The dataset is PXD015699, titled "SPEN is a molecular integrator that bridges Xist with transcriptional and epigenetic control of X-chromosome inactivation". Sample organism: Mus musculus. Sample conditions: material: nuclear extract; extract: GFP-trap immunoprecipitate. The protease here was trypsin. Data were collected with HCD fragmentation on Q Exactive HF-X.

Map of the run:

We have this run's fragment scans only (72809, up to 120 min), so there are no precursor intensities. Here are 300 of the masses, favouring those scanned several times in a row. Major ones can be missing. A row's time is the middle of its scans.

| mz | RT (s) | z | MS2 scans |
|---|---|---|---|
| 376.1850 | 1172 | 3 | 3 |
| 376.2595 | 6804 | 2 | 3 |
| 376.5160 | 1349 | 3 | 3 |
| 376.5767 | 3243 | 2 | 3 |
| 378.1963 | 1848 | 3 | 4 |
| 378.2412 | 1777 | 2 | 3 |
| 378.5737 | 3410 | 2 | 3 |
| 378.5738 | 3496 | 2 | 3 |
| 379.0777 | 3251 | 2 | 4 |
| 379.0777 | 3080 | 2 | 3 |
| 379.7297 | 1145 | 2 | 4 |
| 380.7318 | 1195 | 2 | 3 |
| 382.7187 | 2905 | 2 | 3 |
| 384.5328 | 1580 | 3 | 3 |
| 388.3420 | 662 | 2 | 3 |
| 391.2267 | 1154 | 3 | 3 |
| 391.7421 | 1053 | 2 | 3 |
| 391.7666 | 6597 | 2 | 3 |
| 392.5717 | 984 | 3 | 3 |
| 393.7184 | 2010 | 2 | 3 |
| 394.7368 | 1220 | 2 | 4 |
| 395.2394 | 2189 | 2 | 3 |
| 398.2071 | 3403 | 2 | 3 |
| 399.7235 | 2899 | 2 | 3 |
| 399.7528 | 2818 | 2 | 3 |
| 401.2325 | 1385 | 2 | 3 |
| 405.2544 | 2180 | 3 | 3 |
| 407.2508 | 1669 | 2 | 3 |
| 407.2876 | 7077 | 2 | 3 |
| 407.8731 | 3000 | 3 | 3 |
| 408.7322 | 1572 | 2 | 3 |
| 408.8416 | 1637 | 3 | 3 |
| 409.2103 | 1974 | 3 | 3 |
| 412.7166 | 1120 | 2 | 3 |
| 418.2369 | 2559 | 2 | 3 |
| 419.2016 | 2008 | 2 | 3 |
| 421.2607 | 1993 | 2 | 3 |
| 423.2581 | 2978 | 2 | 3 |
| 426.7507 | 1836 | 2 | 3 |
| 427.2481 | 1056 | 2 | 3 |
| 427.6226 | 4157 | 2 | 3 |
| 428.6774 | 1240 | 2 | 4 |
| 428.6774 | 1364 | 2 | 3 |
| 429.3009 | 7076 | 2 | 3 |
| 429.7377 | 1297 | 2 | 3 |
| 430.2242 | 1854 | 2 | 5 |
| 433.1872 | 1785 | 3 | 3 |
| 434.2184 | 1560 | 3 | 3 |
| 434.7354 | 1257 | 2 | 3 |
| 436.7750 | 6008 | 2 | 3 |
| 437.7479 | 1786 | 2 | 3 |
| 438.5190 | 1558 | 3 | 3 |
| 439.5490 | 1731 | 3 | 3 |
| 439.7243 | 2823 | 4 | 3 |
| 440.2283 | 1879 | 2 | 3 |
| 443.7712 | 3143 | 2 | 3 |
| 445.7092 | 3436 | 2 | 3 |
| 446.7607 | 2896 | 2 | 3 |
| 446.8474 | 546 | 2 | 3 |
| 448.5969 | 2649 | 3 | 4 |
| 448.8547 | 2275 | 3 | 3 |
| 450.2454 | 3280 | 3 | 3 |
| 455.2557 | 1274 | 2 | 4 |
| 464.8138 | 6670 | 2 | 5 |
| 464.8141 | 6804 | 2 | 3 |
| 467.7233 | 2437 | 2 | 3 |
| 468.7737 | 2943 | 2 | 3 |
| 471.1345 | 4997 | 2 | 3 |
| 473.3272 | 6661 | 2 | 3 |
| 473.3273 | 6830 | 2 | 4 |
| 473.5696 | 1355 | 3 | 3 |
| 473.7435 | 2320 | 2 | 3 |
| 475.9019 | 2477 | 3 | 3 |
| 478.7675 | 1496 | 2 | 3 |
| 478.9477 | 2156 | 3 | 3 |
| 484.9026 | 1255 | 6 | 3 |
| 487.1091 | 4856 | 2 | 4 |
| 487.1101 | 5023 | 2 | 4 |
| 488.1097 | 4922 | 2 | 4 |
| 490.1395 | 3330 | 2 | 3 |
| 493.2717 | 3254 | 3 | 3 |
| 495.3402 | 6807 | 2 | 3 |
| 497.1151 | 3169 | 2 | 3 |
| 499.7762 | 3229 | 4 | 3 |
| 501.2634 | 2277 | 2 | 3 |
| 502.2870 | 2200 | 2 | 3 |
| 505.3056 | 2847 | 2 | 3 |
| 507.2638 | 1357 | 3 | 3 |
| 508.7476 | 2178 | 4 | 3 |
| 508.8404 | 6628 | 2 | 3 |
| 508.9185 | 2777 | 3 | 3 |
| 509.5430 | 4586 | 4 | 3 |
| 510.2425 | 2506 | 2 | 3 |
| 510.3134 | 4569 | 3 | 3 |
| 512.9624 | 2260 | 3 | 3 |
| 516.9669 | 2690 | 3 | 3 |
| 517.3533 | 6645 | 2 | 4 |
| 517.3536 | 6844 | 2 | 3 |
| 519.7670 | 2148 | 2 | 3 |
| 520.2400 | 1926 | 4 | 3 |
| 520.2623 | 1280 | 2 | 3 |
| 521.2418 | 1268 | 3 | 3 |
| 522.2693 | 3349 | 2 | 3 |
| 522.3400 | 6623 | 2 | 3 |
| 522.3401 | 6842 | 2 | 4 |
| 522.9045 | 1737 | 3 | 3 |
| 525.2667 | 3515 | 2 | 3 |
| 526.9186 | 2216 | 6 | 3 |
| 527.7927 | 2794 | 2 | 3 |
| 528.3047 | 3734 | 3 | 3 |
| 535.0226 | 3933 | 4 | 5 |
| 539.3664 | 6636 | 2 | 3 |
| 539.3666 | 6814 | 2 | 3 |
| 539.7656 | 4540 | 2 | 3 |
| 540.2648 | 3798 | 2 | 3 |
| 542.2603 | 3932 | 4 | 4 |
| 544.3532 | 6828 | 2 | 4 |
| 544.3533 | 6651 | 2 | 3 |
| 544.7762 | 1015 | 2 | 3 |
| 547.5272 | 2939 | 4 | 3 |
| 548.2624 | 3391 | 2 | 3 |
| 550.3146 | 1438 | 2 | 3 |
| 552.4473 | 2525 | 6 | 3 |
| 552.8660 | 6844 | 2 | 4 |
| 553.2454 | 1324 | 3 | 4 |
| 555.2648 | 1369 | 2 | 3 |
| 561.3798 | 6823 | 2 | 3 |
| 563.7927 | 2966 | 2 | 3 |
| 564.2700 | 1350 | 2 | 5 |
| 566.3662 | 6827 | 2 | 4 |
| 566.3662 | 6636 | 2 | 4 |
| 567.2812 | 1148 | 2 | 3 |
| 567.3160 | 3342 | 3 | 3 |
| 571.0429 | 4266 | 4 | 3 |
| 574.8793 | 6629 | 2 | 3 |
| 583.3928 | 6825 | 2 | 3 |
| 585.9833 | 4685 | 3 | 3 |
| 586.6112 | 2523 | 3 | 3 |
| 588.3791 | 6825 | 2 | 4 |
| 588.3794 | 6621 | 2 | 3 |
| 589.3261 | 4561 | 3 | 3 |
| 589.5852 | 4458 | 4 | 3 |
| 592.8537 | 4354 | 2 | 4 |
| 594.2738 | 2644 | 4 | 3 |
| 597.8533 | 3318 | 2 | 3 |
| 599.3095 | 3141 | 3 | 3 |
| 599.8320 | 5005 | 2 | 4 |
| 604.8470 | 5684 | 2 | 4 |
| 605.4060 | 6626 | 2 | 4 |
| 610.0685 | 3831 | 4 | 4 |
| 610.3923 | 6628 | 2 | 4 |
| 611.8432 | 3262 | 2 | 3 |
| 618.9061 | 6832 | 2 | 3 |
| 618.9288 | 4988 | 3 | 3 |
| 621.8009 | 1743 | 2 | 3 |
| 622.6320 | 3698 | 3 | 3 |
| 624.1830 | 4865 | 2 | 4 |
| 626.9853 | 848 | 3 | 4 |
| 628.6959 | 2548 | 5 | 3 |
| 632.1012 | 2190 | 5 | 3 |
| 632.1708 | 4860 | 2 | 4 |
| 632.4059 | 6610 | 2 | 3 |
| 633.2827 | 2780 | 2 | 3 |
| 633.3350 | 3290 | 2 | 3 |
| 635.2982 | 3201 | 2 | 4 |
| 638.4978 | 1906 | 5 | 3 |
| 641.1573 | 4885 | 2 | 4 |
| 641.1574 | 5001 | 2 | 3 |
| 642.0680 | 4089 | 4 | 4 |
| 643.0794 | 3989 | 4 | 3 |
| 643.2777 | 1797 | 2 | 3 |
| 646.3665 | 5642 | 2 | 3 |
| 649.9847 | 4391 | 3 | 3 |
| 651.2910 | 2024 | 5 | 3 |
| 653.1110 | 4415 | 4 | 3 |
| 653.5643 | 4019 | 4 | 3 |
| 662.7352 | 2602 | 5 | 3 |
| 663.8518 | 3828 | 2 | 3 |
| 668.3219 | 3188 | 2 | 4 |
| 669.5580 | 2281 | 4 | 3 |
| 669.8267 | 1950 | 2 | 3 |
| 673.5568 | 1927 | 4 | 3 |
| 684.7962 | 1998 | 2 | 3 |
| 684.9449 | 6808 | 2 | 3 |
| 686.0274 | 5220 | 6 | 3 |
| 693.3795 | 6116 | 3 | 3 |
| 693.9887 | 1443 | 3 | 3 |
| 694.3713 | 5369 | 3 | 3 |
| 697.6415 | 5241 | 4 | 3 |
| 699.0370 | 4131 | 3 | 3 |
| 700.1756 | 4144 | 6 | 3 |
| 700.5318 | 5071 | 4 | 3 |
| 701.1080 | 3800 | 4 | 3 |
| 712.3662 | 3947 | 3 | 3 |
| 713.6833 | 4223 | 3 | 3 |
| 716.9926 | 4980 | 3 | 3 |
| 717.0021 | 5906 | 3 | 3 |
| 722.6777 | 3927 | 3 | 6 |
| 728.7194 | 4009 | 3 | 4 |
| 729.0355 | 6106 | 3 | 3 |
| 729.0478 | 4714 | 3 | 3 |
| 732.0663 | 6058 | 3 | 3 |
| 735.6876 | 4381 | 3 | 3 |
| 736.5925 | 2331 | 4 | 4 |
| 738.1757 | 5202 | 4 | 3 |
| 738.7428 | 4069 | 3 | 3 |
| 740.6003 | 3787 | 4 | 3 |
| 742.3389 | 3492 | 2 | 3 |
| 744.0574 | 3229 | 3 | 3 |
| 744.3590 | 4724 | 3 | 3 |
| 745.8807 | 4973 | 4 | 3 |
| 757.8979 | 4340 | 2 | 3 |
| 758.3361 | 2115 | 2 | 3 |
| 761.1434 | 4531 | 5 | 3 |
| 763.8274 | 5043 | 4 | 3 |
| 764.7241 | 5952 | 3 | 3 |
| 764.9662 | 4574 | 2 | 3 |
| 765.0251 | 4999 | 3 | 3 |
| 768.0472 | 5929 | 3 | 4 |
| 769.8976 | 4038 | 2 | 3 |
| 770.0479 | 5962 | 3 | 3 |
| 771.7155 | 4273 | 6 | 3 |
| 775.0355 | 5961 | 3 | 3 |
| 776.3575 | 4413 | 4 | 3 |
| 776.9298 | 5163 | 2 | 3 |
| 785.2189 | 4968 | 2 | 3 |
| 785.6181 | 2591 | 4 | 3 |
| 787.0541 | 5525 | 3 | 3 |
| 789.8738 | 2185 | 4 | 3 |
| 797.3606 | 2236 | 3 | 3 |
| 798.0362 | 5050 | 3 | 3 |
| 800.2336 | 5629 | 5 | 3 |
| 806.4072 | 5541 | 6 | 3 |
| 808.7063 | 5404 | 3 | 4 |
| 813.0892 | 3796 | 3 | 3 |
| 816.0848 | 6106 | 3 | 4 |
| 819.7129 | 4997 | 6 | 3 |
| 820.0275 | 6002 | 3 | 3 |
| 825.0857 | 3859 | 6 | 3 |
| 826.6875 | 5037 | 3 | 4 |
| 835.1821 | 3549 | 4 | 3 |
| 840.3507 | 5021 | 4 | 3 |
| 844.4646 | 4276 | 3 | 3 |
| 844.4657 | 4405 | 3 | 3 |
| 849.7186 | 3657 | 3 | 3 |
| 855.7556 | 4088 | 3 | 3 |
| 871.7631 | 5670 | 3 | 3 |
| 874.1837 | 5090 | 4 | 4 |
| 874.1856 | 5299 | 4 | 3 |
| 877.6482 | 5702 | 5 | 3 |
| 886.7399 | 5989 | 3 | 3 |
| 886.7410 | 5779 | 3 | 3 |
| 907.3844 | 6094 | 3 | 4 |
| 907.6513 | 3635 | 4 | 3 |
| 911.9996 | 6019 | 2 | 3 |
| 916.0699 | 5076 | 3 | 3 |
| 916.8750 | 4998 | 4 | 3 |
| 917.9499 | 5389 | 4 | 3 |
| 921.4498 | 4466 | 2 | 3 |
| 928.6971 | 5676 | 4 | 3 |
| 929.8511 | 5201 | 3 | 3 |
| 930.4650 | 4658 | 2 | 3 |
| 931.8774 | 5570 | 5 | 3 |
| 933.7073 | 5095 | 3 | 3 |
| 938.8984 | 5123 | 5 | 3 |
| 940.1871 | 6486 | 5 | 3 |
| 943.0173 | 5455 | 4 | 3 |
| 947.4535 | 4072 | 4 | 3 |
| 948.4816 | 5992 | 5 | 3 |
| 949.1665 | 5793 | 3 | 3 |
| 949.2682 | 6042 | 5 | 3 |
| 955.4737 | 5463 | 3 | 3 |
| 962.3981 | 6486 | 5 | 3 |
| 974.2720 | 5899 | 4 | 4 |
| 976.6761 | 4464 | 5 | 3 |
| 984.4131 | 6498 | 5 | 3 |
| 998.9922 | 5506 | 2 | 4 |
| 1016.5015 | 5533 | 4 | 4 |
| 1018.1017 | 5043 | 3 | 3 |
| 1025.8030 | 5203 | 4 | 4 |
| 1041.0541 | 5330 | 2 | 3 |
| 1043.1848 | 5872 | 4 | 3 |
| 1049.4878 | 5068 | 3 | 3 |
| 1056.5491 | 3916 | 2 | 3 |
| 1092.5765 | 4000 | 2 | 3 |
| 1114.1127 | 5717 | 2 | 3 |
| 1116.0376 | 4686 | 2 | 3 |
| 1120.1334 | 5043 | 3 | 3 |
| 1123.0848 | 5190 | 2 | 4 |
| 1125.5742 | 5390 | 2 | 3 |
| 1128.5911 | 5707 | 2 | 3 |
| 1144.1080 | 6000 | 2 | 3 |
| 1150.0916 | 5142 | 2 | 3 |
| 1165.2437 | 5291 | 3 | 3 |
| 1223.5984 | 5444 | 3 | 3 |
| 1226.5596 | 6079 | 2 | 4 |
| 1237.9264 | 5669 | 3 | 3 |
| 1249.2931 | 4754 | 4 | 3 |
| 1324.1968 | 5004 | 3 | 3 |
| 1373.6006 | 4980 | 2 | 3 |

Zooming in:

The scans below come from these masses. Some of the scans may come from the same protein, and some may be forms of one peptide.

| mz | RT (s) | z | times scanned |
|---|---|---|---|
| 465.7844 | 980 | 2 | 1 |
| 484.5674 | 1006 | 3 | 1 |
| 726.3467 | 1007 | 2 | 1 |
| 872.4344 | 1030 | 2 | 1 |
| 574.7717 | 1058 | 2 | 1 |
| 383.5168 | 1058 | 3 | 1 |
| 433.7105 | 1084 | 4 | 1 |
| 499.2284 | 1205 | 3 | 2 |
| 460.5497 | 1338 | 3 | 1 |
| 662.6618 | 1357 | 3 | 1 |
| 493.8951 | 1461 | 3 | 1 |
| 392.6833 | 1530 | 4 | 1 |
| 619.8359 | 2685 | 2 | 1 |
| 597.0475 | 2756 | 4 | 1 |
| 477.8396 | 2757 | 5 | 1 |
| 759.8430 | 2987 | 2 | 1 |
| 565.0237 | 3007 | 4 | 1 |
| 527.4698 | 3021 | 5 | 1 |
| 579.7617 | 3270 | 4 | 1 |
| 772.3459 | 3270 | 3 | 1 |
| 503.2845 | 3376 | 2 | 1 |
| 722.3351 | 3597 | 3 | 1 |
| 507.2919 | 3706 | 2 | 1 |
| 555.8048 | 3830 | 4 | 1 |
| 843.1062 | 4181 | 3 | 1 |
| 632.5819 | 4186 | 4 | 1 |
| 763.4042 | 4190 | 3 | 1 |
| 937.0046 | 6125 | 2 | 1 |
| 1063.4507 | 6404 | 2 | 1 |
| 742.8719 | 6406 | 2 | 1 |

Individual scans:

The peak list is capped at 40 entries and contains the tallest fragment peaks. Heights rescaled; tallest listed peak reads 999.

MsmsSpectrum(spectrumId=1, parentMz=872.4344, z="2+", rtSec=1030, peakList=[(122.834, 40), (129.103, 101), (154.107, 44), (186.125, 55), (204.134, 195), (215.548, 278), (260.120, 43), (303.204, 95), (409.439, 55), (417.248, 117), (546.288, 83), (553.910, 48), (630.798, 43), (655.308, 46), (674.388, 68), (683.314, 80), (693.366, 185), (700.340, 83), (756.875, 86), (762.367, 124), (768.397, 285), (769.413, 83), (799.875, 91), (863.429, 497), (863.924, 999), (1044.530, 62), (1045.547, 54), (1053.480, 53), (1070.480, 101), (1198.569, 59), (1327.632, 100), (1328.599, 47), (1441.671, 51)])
First choice: QTENARPSGEKENVGK
How sure: 90%
From: LIM domain and actin-binding protein 1 (Lima1, Q9ERG0)
Peaks accounted for: 129.10 [y1-H2O], 186.13 [y2-H2O], 204.13 [y2], 303.20 [y3], 417.25 [y4], 546.29 [y5], 655.31 [b12-H2O^2], 674.39 [y6], 683.31 [b6-NH3], 693.37 [y13^2], 700.34 [b6], 762.37 [b14-NH3^2], 863.43 [prec-H2O^2], 863.92 [prec-NH3^2], 1044.53 [y10], 1053.48 [b10-NH3], 1070.48 [b10], 1198.57 [b11], 1327.63 [b12], 1441.67 [b13]

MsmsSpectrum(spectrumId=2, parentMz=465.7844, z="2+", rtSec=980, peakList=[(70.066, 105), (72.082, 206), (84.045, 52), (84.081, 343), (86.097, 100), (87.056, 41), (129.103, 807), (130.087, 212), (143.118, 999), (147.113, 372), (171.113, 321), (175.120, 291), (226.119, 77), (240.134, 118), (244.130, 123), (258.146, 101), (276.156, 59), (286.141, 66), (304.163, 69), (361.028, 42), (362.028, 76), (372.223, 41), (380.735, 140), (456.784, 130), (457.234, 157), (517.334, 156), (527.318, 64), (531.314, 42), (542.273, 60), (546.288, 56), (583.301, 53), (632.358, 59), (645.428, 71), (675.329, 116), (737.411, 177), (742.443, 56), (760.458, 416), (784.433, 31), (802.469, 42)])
First choice: AVDKLKEK
How sure: 99%
From: Structural maintenance of chromosomes protein 1A (Smc1a, Q9CU62)
Peaks accounted for: 72.08 [immonium V], 84.05 [immonium E-H2O], 84.08 [immonium K-NH3], 86.10 [immonium L/I], 129.10 [y1-H2O], 130.09 [y1-NH3], 143.12 [a2], 147.11 [y1], 171.11 [b2], 244.13 [int(DK)], 258.15 [a3], 276.16 [y2], 286.14 [b3], 372.22 [y6-NH3^2], 380.74 [y6^2], 456.78 [prec-H2O^2], 517.33 [y4], 527.32 [b5], 645.43 [y5], 742.44 [y6-H2O], 760.46 [y6]

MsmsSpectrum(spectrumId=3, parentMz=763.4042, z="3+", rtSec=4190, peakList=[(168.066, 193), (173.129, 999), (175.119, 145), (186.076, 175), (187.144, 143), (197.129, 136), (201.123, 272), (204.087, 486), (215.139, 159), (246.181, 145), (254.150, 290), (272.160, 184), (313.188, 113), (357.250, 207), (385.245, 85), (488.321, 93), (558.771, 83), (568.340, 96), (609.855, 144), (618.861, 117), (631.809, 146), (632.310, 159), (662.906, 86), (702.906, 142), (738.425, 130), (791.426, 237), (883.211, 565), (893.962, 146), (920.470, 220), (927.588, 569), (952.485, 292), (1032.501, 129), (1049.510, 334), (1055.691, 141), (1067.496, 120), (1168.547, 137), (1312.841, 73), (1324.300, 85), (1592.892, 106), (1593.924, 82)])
First choice: LTGLPSKVQDTVEESSESILR
How sure: 90%
From: Tyrosine-protein phosphatase non-receptor type 2 (Ptpn2, Q06180)
Peaks accounted for: 175.12 [y1], 187.14 [a2], 197.13 [b2-H2O], 215.14 [b2], 254.15 [b3-H2O], 272.16 [b3], 313.19 [int(PSK)], 357.25 [a4], 385.25 [b4], 488.32 [y4], 791.43 [y7], 920.47 [y8], 952.49 [y17^2], 1049.51 [y9]

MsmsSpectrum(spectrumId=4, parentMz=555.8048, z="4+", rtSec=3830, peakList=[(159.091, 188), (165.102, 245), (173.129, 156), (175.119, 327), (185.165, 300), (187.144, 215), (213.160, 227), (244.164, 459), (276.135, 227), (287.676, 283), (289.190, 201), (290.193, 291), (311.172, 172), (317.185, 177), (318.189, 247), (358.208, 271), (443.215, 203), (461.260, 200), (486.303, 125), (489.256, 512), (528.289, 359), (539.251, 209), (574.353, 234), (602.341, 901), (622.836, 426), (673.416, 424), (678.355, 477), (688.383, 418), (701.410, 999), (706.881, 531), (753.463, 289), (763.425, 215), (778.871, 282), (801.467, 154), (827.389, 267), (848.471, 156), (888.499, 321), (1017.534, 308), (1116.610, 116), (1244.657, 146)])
First choice: ARNFLVFQGAVESIAMKNPK
How sure: 99%
From: Structural maintenance of chromosomes protein 1A (Smc1a, Q9CU62)
Peaks accounted for: 185.17 [int(LV-CO)], 213.16 [int(LV)], 244.16 [y2], 276.14 [int(FQ)], 358.21 [y3], 461.26 [a4], 486.30 [y4], 489.26 [b4], 602.34 [b5], 622.84 [y12^2], 673.42 [a6], 678.36 [y13-NH3^2], 688.38 [y6], 701.41 [b6], 801.47 [y7], 848.47 [b7], 888.50 [y8], 1017.53 [y9], 1116.61 [y10], 1244.66 [y12]

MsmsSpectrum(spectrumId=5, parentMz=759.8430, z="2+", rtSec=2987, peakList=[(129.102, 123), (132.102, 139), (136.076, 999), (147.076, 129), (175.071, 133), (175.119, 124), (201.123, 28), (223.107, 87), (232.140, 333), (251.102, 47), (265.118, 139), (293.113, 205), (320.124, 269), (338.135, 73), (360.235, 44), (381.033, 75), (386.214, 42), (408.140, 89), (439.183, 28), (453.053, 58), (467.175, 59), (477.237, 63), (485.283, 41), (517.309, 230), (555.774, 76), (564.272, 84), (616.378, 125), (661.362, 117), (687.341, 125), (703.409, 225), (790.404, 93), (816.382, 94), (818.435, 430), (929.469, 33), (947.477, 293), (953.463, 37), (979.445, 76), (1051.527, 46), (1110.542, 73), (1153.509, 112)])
First choice: no peptide assigned

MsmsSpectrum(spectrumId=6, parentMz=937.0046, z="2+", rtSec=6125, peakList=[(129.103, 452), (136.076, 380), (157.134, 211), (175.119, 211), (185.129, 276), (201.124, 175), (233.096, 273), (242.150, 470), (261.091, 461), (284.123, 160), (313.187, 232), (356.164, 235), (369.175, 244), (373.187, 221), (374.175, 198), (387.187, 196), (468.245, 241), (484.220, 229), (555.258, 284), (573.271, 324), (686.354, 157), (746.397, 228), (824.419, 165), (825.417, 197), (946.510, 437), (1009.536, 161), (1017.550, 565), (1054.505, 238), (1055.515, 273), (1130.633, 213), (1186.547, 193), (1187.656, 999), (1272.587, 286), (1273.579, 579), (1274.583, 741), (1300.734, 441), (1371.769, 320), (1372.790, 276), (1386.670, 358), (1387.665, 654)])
First choice: EMLQALGLASIDELIEK
How sure: 99%
From: Glycine dehydrogenase (decarboxylating), mitochondrial (Gldc, Q91W43)
Peaks accounted for: 129.10 [y1-H2O], 157.13 [int(AL-CO)], 185.13 [int(AL)], 201.12 [int(SI)], 233.10 [a2], 242.15 [int(LQ)], 261.09 [b2], 313.19 [int(LQA)], 356.16 [b3-H2O], 374.18 [b3], 387.19 [int(ASID)], 484.22 [b4-H2O], 555.26 [b5-H2O], 573.27 [b5], 686.35 [b6], 746.40 [y6], 946.51 [y8], 1017.55 [y9], 1130.63 [y10], 1187.66 [y11], 1300.73 [y12], 1371.77 [y13]

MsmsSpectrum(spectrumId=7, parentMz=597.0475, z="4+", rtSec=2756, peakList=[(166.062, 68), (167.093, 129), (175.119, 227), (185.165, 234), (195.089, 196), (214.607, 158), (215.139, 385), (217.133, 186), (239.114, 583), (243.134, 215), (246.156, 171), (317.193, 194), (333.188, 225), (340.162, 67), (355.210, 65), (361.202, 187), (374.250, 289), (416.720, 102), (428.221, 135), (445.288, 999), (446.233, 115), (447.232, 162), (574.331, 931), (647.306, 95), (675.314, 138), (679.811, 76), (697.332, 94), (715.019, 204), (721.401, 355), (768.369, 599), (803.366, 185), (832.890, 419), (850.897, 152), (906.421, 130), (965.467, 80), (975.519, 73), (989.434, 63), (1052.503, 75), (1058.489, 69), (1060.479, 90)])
First choice: LESVRDKFQETSDEFEAARK
How sure: 90%
From: Structural maintenance of chromosomes protein 1A (Smc1a, Q9CU62)
Peaks accounted for: 215.14 [a2], 243.13 [b2], 361.20 [y6^2], 374.25 [y3], 416.72 [y7-H2O^2], 428.22 [int(EAAR)], 445.29 [y4], 574.33 [y5], 715.02 [y18^3], 721.40 [y6], 768.37 [b13^2], 832.89 [b14^2], 906.42 [b15^2], 965.47 [y8], 975.52 [b8], 1052.50 [y9]

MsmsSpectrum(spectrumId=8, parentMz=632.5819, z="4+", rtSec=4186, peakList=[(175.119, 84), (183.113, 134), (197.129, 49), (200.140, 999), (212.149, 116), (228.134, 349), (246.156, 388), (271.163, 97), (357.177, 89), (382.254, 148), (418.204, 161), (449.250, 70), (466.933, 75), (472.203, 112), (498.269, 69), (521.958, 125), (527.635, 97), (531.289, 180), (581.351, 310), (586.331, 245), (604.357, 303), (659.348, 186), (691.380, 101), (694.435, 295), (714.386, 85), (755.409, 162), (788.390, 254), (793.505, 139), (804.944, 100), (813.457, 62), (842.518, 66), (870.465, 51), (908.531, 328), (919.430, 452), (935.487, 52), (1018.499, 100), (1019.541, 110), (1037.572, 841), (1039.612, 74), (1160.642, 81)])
First choice: RRIDEINKELNQVMEQLGDAR
How sure: 99%
From: Structural maintenance of chromosomes protein 1A (Smc1a, Q9CU62)
Peaks accounted for: 175.12 [y1], 246.16 [y2], 271.16 [b4^2], 357.18 [int(EIN)], 418.20 [y4], 449.25 [b7^2], 472.20 [int(DEIN)], 531.29 [y5], 659.35 [y6], 691.38 [b11^2], 755.41 [b12^2], 788.39 [y7], 804.94 [b13^2], 870.47 [b14^2], 919.43 [y8], 1018.50 [y9]

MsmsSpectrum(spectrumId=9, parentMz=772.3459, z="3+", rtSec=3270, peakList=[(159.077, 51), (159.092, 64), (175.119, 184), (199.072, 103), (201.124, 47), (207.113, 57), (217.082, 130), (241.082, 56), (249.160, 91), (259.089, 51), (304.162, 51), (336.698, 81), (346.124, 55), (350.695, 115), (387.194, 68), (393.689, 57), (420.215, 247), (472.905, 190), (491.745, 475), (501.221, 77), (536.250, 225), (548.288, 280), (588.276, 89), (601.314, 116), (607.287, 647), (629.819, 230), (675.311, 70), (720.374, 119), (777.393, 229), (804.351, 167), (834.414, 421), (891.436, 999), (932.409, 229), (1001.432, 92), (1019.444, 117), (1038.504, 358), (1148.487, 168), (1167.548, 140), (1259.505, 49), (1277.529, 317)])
First choice: KGWSESEQSEEFGGGIATMER
How sure: 99%
From: LIM domain and actin-binding protein 1 (Lima1, Q9ERG0)
Peaks accounted for: 159.09 [immonium W], 175.12 [y1], 199.07 [int(SE-H2O)], 217.08 [int(SE)], 304.16 [y2], 346.12 [int(ESE)], 501.22 [b9-H2O^2], 536.25 [y4], 588.28 [b5], 607.29 [y5], 675.31 [b6], 720.37 [y6], 777.39 [y7], 804.35 [b7], 834.41 [y8], 891.44 [y9], 932.41 [b8], 1001.43 [b9-H2O], 1019.44 [b9], 1038.50 [y10], 1148.49 [b10], 1167.55 [y11], 1277.53 [b11]

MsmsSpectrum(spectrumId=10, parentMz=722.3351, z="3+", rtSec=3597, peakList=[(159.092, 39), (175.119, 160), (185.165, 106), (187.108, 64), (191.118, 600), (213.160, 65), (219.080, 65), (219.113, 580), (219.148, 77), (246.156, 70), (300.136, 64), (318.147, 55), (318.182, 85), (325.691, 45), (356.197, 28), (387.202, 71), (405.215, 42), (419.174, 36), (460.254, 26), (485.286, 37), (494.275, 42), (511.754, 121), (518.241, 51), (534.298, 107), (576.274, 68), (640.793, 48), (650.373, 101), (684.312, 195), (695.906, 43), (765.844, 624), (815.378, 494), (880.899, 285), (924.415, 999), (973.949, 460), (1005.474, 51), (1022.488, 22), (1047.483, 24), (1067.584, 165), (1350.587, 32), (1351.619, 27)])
First choice: AFVSMVYSEEGAEDRTFAR
How sure: 99%
From: Structural maintenance of chromosomes protein 1A (Smc1a, Q9CU62)
Peaks accounted for: 175.12 [y1], 187.11 [int(VS)], 191.12 [a2], 219.08 [int(SM)], 219.11 [b2], 246.16 [y2], 300.14 [int(VSM-H2O)], 318.15 [int(VSM)], 318.18 [b3], 325.69 [y5^2], 387.20 [b4-H2O], 405.22 [b4], 494.28 [y4], 511.75 [y9^2], 518.24 [b5-H2O], 576.27 [y10^2], 640.79 [y11^2], 650.37 [y5], 684.31 [y12^2], 765.84 [y13^2], 815.38 [y14^2], 880.90 [y15^2], 924.42 [y16^2], 973.95 [y17^2], 1005.47 [y9-NH3], 1047.48 [y18^2], 1350.59 [y12-NH3]

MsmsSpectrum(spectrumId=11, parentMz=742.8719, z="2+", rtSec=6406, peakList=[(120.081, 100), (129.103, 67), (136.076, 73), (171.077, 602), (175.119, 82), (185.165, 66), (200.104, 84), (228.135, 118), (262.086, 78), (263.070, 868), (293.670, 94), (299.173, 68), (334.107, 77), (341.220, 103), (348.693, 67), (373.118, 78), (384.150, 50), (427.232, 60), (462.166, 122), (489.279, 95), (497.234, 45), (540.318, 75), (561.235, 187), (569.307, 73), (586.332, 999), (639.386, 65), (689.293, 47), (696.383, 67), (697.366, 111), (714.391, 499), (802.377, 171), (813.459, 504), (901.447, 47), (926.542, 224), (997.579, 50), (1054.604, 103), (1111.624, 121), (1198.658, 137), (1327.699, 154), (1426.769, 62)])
First choice: no reliable match

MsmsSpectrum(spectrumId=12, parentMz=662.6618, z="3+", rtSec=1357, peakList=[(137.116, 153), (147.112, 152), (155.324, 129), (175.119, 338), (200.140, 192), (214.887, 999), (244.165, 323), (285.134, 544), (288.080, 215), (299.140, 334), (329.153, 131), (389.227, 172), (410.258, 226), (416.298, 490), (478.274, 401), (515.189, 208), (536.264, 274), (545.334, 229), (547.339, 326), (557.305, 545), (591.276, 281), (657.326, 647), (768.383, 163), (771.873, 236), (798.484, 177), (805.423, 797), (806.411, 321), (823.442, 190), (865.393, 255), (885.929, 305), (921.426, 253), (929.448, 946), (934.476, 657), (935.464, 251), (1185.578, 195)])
First choice: KSEVNDKNHEMEEIRK
How sure: 99%
From: Structural maintenance of chromosomes protein 1A (Smc1a, Q9CU62)
Peaks accounted for: 147.11 [y1], 200.14 [y3-NH3^2], 416.30 [y3], 536.26 [y8^2], 545.33 [y4], 591.28 [b10^2], 657.33 [y10^2], 771.87 [y12^2], 805.42 [y6], 885.93 [y14^2], 929.45 [y15^2], 934.48 [y7], 1185.58 [y9]

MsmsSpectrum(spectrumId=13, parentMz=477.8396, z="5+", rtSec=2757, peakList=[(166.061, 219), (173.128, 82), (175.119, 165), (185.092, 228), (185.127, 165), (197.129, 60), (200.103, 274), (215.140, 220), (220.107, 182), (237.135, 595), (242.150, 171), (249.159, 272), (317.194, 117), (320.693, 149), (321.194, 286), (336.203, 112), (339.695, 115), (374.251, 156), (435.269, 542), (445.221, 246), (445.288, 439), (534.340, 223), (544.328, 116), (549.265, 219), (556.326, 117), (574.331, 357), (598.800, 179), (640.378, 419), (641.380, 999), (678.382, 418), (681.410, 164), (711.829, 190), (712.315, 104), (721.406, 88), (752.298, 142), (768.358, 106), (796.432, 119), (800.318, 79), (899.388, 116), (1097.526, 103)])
Same neutral mass as scan 7, at another charge and at about the same time. Recurring here: that scan's b13^2, y3, y4, y5 and y6.
First choice: LESVRDKFQETSDEFEAARK
How sure: 90%
From: Structural maintenance of chromosomes protein 1A (Smc1a, Q9CU62)
Peaks accounted for: 215.14 [a2], 374.25 [y3], 445.22 [b11^3], 445.29 [y4], 556.33 [y5-H2O], 574.33 [y5], 721.41 [y6], 768.36 [b13^2]

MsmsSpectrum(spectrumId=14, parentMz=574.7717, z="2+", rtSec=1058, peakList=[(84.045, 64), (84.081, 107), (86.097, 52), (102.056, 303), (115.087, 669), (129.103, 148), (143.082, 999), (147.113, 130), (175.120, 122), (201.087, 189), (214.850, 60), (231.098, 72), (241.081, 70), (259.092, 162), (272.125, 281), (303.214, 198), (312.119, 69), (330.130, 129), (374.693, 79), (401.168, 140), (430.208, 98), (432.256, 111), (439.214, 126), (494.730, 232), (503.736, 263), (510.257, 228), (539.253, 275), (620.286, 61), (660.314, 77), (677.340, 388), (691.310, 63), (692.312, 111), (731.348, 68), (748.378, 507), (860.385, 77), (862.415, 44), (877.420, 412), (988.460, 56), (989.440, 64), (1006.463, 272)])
First choice: AAEEANMERK
How sure: 99%
From: LIM domain and actin-binding protein 1 (Lima1, Q9ERG0)
Peaks accounted for: 84.05 [immonium E-H2O], 84.08 [immonium K-NH3], 102.06 [immonium E], 115.09 [a2], 129.10 [y1-H2O], 143.08 [b2], 147.11 [y1], 201.09 [int(AE)], 231.10 [int(EE-CO)], 241.08 [int(EE-H2O)], 259.09 [int(EE)], 272.13 [b3], 303.21 [y2], 312.12 [int(AEE-H2O)], 330.13 [int(AEE)], 374.69 [y6^2], 401.17 [b4], 430.21 [y7-H2O^2], 432.26 [y3], 439.21 [y7^2], 494.73 [y8-H2O^2], 503.74 [y8^2], 539.25 [y9^2], 660.31 [y5-NH3], 677.34 [y5], 731.35 [y6-NH3], 748.38 [y6], 877.42 [y7], 988.46 [y8-H2O], 989.44 [y8-NH3], 1006.46 [y8]

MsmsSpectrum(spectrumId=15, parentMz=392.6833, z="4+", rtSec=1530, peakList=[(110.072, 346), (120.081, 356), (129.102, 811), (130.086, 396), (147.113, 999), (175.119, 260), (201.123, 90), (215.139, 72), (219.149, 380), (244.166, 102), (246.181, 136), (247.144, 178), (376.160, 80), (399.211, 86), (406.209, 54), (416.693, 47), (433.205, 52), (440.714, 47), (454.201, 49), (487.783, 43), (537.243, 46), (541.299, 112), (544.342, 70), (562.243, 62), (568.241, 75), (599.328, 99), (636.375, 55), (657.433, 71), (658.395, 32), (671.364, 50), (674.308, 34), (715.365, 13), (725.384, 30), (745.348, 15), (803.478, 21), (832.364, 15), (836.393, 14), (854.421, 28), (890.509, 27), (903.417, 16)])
First choice: SAHGTNPASAHMAGMK
How sure: 99%
From: Glycine dehydrogenase (decarboxylating), mitochondrial (Gldc, Q91W43)
Peaks accounted for: 110.07 [immonium H], 129.10 [y1-H2O], 130.09 [y1-NH3], 147.11 [y1], 406.21 [y4], 416.69 [y8^2], 454.20 [b5], 537.24 [y5], 568.24 [b6], 674.31 [y6], 745.35 [y7], 832.36 [y8], 903.42 [y9]

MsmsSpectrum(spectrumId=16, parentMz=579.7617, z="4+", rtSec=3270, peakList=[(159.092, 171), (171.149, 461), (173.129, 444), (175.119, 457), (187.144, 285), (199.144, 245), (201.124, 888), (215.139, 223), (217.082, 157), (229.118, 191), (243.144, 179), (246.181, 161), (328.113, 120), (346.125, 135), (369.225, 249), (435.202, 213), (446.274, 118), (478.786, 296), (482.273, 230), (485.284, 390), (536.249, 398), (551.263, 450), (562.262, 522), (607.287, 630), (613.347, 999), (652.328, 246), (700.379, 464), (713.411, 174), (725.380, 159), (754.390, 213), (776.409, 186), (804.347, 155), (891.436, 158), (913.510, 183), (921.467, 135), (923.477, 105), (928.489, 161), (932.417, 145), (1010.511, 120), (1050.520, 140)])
First choice: KGWSESEQSEEFGGGIATMER at M+1
How sure: 90%
From: LIM domain and actin-binding protein 1 (Lima1, Q9ERG0)
Peaks accounted for: 159.09 [immonium W], 175.12 [y1], 328.11 [int(ESE-H2O)], 346.13 [int(ESE)], 435.20 [y3], 536.25 [y4], 607.29 [y5], 804.35 [b7], 891.44 [y9], 932.42 [b8]

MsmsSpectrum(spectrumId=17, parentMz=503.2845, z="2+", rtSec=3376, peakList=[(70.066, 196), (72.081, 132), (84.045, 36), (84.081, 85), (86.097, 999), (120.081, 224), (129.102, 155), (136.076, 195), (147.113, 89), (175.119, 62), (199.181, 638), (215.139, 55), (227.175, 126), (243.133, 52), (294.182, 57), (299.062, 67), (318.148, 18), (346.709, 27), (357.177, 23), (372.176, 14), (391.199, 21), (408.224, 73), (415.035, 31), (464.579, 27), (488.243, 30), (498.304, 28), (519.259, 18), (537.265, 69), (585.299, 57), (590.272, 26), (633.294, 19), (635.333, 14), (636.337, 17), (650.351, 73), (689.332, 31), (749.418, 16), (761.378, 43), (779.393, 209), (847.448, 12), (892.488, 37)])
First choice: LIEIENFK
How sure: 99%
From: Structural maintenance of chromosomes protein 1A (Smc1a, Q9CU62)
Peaks accounted for: 84.05 [immonium E-H2O], 84.08 [immonium K-NH3], 86.10 [immonium L/I], 120.08 [immonium F], 129.10 [y1-H2O], 147.11 [y1], 199.18 [a2], 215.14 [int(IE-CO)], 227.18 [b2], 243.13 [int(IE)], 294.18 [y2], 357.18 [int(IEN)], 372.18 [int(EIE)], 391.20 [y3-NH3], 408.22 [y3], 519.26 [y4-H2O], 537.27 [y4], 650.35 [y5], 761.38 [y6-H2O], 779.39 [y6]

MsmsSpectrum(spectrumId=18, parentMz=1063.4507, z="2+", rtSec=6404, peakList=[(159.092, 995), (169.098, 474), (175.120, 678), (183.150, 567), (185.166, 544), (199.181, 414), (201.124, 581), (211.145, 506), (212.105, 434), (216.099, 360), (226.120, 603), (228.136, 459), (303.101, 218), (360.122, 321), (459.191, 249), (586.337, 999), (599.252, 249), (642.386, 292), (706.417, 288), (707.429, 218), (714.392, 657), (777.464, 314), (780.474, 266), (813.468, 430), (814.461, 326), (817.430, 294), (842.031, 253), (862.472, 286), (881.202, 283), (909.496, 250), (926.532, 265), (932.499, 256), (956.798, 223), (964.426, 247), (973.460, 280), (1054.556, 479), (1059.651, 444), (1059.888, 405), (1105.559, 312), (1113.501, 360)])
First choice: no reliable match

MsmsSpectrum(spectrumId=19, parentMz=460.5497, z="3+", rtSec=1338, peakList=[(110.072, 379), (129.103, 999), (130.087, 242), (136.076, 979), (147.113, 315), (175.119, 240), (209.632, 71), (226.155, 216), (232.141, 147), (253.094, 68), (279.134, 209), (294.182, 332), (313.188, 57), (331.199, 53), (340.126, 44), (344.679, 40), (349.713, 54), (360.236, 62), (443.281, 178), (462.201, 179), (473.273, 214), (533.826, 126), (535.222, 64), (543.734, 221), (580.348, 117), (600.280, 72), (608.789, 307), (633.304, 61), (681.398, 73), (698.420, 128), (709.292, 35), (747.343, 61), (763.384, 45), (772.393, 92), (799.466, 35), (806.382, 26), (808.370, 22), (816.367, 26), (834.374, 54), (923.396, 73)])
First choice: YPRSENSHDFK
How sure: 99%
From: LIM domain and actin-binding protein 1 (Lima1, Q9ERG0)
Peaks accounted for: 110.07 [immonium H], 129.10 [y1-H2O], 130.09 [y1-NH3], 136.08 [immonium Y], 147.11 [y1], 253.09 [int(HD)], 294.18 [y2], 340.13 [int(SHD)], 535.22 [b9-NH3^2], 543.73 [b9^2], 600.28 [y10-NH3^2], 608.79 [y10^2], 633.30 [b5], 747.34 [b6], 806.38 [a7], 816.37 [b7-H2O], 834.37 [b7]
Looks chimeric with: SPKPAVTPKPSAAK, 3+, precursor 460.27. Ions: 313.19 [b3], 473.27 [y5], 580.35 [b6], 681.40 [b7], 698.42 [y7], 799.47 [y8]

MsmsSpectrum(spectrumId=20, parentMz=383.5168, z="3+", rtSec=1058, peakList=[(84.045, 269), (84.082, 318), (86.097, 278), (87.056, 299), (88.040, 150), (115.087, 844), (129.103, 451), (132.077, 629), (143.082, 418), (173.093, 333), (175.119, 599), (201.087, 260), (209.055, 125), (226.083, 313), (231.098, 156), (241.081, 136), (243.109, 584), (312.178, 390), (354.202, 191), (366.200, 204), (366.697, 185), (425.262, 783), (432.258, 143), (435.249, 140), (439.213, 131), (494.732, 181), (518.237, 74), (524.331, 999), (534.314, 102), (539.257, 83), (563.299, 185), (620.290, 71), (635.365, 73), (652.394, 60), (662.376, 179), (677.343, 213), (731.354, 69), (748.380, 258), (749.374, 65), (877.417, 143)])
The same neutral mass as scan 14, in a different charge state and at about the same time. The peaks in common include that scan's b2, y3, y5, y6, y7, y7^2 and y9^2.
First choice: AAEEANMERK
How sure: 99%
From: LIM domain and actin-binding protein 1 (Lima1, Q9ERG0)
Peaks accounted for: 84.05 [immonium E-H2O], 84.08 [immonium K-NH3], 87.06 [immonium N], 115.09 [a2], 129.10 [y1-H2O], 143.08 [b2], 432.26 [y3], 439.21 [y7^2], 494.73 [y8-H2O^2], 539.26 [y9^2], 563.30 [y4], 677.34 [y5], 731.35 [y6-NH3], 748.38 [y6], 877.42 [y7]

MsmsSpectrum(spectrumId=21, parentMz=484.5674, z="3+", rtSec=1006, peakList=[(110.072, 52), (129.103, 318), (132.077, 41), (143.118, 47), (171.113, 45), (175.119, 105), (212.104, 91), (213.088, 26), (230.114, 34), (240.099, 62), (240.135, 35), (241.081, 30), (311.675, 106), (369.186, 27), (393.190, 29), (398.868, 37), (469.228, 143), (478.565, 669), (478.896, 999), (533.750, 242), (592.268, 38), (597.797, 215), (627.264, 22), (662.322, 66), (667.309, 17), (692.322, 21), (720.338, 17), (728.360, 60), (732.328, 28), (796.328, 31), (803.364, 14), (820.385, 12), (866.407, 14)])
First choice: QEKEEADRYQR
How sure: 99%
From: Structural maintenance of chromosomes protein 1A (Smc1a, Q9CU62)
Peaks accounted for: 175.12 [y1], 230.11 [a2], 240.10 [b2-H2O], 241.08 [b2-NH3], 311.68 [y4^2], 369.19 [y5^2], 398.87 [y9^3], 469.23 [y7^2], 478.57 [prec-H2O^3], 478.90 [prec-NH3^3], 533.75 [y8^2], 597.80 [y9^2], 627.26 [b5-NH3], 662.32 [y10^2], 720.34 [y5-NH3]

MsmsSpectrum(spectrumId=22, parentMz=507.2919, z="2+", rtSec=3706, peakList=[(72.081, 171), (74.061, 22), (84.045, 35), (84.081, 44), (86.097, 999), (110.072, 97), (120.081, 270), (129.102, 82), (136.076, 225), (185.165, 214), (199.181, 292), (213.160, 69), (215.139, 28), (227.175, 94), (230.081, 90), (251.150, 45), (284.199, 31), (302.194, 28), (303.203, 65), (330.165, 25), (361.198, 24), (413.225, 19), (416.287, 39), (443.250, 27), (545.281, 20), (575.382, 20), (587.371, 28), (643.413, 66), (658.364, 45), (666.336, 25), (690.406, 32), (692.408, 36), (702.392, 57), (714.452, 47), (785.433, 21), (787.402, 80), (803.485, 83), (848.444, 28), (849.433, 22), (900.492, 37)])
Compared with scan 17, the neutral mass is about 8.01 Da heavier. Shared peaks include that scan's b2. Moved by the same mass: that scan's y2 to 302.19, y4 to 545.28, y5 to 658.36, y6 to 787.40.
First choice: LIEIENFK[Label:13C(6)15N(2)]
How sure: 75%
From: Structural maintenance of chromosomes protein 1A (Smc1a, Q9CU62), if the peptide is right
Peaks accounted for: 84.05 [immonium E-H2O], 86.10 [immonium L/I], 120.08 [immonium F], 199.18 [a2], 227.18 [b2], 302.19 [y2], 545.28 [y4], 658.36 [y5], 787.40 [y6], 900.49 [y7]

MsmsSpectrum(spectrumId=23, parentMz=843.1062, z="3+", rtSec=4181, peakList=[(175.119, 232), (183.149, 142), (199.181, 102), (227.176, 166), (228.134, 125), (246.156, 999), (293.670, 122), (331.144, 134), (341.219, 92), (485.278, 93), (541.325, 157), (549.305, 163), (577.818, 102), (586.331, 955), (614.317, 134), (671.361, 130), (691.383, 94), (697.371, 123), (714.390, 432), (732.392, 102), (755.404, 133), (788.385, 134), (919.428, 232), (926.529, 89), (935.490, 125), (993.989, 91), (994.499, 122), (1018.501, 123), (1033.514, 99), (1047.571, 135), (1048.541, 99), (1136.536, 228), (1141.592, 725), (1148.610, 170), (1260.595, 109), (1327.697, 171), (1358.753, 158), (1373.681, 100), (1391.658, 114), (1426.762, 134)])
The same neutral mass as scan 8, at another charge and at about the same time. Recurring here: scan 8's b11^2, b12^2, y1, y2, y7, y8 and y9.
First choice: RRIDEINKELNQVMEQLGDAR
How sure: 90%
From: Structural maintenance of chromosomes protein 1A (Smc1a, Q9CU62)
Peaks accounted for: 175.12 [y1], 228.13 [int(IN)], 246.16 [y2], 541.33 [b4], 577.82 [b9^2], 691.38 [b11^2], 755.40 [b12^2], 788.39 [y7], 919.43 [y8], 993.99 [y17^2], 994.50 [y17^2 M+1], 1018.50 [y9], 1141.59 [b19^2], 1260.60 [y11], 1373.68 [y12]

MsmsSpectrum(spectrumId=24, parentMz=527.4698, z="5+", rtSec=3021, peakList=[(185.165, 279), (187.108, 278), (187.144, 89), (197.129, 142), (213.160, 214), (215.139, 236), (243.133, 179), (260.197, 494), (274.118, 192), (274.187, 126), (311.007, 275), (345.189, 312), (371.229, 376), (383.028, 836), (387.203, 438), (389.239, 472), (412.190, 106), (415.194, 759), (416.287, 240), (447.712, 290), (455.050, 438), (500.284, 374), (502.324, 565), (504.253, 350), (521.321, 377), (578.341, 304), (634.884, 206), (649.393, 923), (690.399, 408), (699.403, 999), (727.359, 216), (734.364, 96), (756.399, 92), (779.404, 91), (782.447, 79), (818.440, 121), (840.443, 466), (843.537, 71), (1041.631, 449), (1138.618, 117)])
First choice: RTSPFLTHQVFNSYHSETNLVR
How sure: 60%
From: Glycine dehydrogenase (decarboxylating), mitochondrial (Gldc, Q91W43), if the peptide is right
Peaks accounted for: 274.19 [y2], 345.19 [b3], 818.44 [y7]

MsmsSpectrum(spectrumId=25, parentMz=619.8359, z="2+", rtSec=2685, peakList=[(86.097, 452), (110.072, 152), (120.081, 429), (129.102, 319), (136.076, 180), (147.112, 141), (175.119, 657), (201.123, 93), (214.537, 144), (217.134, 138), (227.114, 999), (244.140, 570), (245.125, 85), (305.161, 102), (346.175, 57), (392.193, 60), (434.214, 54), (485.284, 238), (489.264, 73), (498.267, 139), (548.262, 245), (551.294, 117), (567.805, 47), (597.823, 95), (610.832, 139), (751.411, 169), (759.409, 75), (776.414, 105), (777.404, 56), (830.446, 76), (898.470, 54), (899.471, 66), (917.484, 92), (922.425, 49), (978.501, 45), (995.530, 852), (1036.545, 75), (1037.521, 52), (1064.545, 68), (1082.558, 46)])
First choice: SRPFTVAASFR
How sure: 99%
From: LIM domain and actin-binding protein 1 (Lima1, Q9ERG0)
Peaks accounted for: 120.08 [immonium F], 175.12 [y1], 201.12 [int(TV)], 227.11 [b2-NH3], 244.14 [b2], 305.16 [y2-NH3], 346.18 [int(PFT)], 392.19 [y3-NH3], 489.26 [y9-H2O^2], 498.27 [y9^2], 551.29 [y5], 567.81 [y10-NH3^2], 610.83 [prec-H2O^2], 751.41 [y7], 759.41 [b7], 830.45 [b8], 898.47 [y8], 899.47 [b9-H2O], 917.48 [b9], 978.50 [y9-NH3], 995.53 [y9], 1064.55 [b10]

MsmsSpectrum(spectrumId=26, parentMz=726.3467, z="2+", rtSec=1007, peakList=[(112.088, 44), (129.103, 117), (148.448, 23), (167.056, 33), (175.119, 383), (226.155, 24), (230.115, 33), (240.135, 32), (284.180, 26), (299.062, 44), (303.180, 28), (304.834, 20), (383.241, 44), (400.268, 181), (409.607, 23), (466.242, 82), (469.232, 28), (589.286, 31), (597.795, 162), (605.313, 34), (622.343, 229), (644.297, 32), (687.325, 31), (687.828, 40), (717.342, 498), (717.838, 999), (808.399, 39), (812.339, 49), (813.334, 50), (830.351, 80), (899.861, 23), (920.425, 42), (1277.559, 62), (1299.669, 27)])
The same neutral mass as scan 21, at another charge and at about the same time. The peaks in common include scan 21's y1, y7^2 and y9^2.
First choice: QEKEEADRYQR
How sure: 99%
From: Structural maintenance of chromosomes protein 1A (Smc1a, Q9CU62)
Peaks accounted for: 112.09 [immonium R-NH3], 175.12 [y1], 230.12 [a2], 303.18 [y2], 466.24 [y3], 469.23 [y7^2], 589.29 [y9-NH3^2], 597.80 [y9^2], 605.31 [y4-NH3], 622.34 [y4], 644.30 [b5], 717.34 [prec-H2O^2], 717.84 [prec-NH3^2], 808.40 [y6], 812.34 [b7-H2O], 813.33 [b7-NH3], 830.35 [b7], 920.43 [y7-NH3], 1277.56 [b10]

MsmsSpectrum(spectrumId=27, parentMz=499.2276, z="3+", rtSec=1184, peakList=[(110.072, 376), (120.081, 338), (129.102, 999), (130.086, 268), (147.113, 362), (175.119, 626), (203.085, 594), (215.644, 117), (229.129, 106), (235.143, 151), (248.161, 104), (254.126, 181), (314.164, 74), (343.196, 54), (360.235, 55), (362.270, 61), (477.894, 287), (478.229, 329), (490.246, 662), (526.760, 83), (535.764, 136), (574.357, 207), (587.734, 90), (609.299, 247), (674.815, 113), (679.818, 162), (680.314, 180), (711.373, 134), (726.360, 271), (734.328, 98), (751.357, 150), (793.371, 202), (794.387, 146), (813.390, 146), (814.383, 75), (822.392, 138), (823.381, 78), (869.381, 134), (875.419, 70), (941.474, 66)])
First choice: M[Oxidation]MFEKGEHNQTK
How sure: 80%
Other contenders: MM[Oxidation]FEKGEHNQTK (prob. 20%)
The fragments leave the site open.
From: LIM domain and actin-binding protein 1 (Lima1, Q9ERG0)
Fragments explained for the leading candidate: 110.07 [immonium H], 120.08 [immonium F], 129.10 [y1-H2O], 130.09 [y1-NH3], 147.11 [y1], 248.16 [y2], 314.16 [y5^2], 477.89 [prec-CH4SO^3], 478.23 [prec-CH4SO^3 M+1], 526.76 [y9-H2O^2], 535.76 [y9^2], 609.30 [y10^2], 674.82 [y11^2], 813.39 [y7], 941.47 [y8]

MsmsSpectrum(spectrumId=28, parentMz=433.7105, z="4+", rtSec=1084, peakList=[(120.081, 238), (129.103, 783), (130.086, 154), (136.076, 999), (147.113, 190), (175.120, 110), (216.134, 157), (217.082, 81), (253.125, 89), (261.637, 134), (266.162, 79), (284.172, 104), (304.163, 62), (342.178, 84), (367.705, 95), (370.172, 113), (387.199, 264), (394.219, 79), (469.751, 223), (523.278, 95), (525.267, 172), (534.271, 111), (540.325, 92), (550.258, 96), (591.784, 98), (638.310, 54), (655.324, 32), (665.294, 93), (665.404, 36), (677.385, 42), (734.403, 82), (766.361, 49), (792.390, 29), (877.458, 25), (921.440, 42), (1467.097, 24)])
First choice: SKGNYDEGFGHKQHK
How sure: 99%
From: LIM domain and actin-binding protein 1 (Lima1, Q9ERG0) (or a close relative)
Peaks accounted for: 120.08 [immonium F], 129.10 [y1-H2O], 130.09 [y1-NH3], 136.08 [immonium Y], 147.11 [y1], 216.13 [b2], 266.16 [y2-H2O], 284.17 [y2], 367.71 [y6^2], 370.17 [b4-NH3], 387.20 [b4], 394.22 [y3-H2O], 469.75 [y8^2], 525.27 [y9-H2O^2], 534.27 [y9^2], 540.33 [y4], 550.26 [b5], 591.78 [y10^2], 665.29 [b6], 677.39 [y5], 734.40 [y6]

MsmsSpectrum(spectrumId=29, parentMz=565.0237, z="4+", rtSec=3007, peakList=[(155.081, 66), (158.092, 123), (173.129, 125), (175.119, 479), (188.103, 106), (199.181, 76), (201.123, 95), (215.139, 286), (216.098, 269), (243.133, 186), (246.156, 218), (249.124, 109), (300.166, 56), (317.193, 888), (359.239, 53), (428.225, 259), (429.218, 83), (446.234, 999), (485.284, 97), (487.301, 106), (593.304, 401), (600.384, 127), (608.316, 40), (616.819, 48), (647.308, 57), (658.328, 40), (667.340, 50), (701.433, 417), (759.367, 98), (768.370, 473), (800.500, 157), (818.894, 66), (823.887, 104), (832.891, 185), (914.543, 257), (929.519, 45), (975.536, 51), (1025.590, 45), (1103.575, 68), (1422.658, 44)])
Against scan 7, the neutral mass is about 128.10 Da lighter. Shared peaks include scan 7's b2, b13^2 and b14^2. Moved by the same mass: scan 7's y3 to 246.16 (y2 here), y4 to 317.19 (y3 here), y5 to 446.23 (y4 here), y6 to 593.30 (y5 here).
First choice: LESVRDKFQETSDEFEAAR
How sure: 99%
From: Structural maintenance of chromosomes protein 1A (Smc1a, Q9CU62)
Peaks accounted for: 158.09 [y1-NH3], 175.12 [y1], 215.14 [a2], 243.13 [b2], 246.16 [y2], 300.17 [y3-NH3], 317.19 [y3], 428.23 [y4-H2O], 446.23 [y4], 593.30 [y5], 616.82 [b10^2], 667.34 [b11^2], 759.37 [b13-H2O^2], 768.37 [b13^2], 823.89 [b14-H2O^2], 832.89 [b14^2], 1103.58 [b9]

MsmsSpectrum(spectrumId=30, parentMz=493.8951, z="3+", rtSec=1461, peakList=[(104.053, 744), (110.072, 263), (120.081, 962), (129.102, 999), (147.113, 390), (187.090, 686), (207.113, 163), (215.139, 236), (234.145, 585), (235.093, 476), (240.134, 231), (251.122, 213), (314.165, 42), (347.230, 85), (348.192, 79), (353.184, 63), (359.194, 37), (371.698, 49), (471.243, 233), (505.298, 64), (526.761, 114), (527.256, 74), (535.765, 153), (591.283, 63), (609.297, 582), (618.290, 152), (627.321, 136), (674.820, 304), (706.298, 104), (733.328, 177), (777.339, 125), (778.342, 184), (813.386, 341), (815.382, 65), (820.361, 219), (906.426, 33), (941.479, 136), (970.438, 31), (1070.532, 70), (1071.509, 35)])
First choice: MMFEKGEHNQTK
How sure: 99%
From: LIM domain and actin-binding protein 1 (Lima1, Q9ERG0)
Peaks accounted for: 104.05 [immonium M], 110.07 [immonium H], 120.08 [immonium F], 129.10 [y1-H2O], 147.11 [y1], 235.09 [a2], 314.17 [y5^2], 359.19 [y3-NH3], 471.24 [y8^2], 526.76 [y9-H2O^2], 527.26 [y9-NH3^2], 535.77 [y9^2], 609.30 [y10^2], 627.32 [y5], 674.82 [y11^2], 813.39 [y7], 941.48 [y8], 1070.53 [y9]

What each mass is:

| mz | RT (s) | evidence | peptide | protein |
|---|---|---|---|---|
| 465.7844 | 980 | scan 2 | AVDKLKEK | Smc1a |
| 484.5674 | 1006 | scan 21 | QEKEEADRYQR | Smc1a |
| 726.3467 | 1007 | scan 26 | QEKEEADRYQR | Smc1a |
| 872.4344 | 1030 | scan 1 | QTENARPSGEKENVGK | Lima1 |
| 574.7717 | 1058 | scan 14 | AAEEANMERK | Lima1 |
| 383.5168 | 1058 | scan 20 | AAEEANMERK | Lima1 |
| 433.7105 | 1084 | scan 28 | SKGNYDEGFGHKQHK | Lima1 (or a close relative) |
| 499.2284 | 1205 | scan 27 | M[Oxidation]MFEKGEHNQTK (site uncertain) | Lima1 |
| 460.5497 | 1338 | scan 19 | YPRSENSHDFK | Lima1 |
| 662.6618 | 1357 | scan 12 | KSEVNDKNHEMEEIRK | Smc1a |
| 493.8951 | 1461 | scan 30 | MMFEKGEHNQTK | Lima1 |
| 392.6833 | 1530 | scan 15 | SAHGTNPASAHMAGMK | Gldc |
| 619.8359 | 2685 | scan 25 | SRPFTVAASFR | Lima1 |
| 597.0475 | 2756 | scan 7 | LESVRDKFQETSDEFEAARK | Smc1a |
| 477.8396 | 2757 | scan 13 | LESVRDKFQETSDEFEAARK | Smc1a |
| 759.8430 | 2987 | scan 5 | unlabelled | - |
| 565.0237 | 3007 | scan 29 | LESVRDKFQETSDEFEAAR | Smc1a |
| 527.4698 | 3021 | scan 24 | RTSPFLTHQVFNSYHSETNLVR (uncertain) | Gldc, if the peptide is right |
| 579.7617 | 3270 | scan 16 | KGWSESEQSEEFGGGIATMER at M+1 | Lima1 |
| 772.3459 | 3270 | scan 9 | KGWSESEQSEEFGGGIATMER | Lima1 |
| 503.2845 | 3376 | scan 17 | LIEIENFK | Smc1a |
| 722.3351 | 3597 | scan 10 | AFVSMVYSEEGAEDRTFAR | Smc1a |
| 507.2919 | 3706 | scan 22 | LIEIENFK[Label:13C(6)15N(2)] (uncertain) | Smc1a, if the peptide is right |
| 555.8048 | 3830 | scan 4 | ARNFLVFQGAVESIAMKNPK | Smc1a |
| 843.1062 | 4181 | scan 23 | RRIDEINKELNQVMEQLGDAR | Smc1a |
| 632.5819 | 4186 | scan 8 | RRIDEINKELNQVMEQLGDAR | Smc1a |
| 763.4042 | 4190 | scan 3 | LTGLPSKVQDTVEESSESILR | Ptpn2 |
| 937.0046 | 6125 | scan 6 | EMLQALGLASIDELIEK | Gldc |
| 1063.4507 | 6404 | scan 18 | unlabelled | - |
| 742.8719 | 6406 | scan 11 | unlabelled | - |

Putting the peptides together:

- Scans 1, 9, 14, 16, 19, 20, 25, 27, 28 and 30: 7 peptides of LIM domain and actin-binding protein 1 (Lima1, Q9ERG0). These scans cover residues 44-53, 142-152, 199-210, 446-460, 586-596, 612-632 and 634-649 of its 753 residues. 1 of the peptides could also come from a close relative.
- Scans 2, 4, 7, 8, 10, 12, 13, 17, 21, 23, 26 and 29: 9 peptides of Structural maintenance of chromosomes protein 1A (Smc1a, Q9CU62). These scans cover residues 6-13, 78-96, 130-149, 201-211, 468-488, 670-677, 881-896 and 1031-1050 of its 1233 residues. Scan 22 may belong here too.
- Scans 6 and 15: 2 peptides of Glycine dehydrogenase (decarboxylating), mitochondrial (Gldc, Q91W43). These scans cover residues 82-98 and 654-669 of its 1025 residues. Scan 24 may belong here too.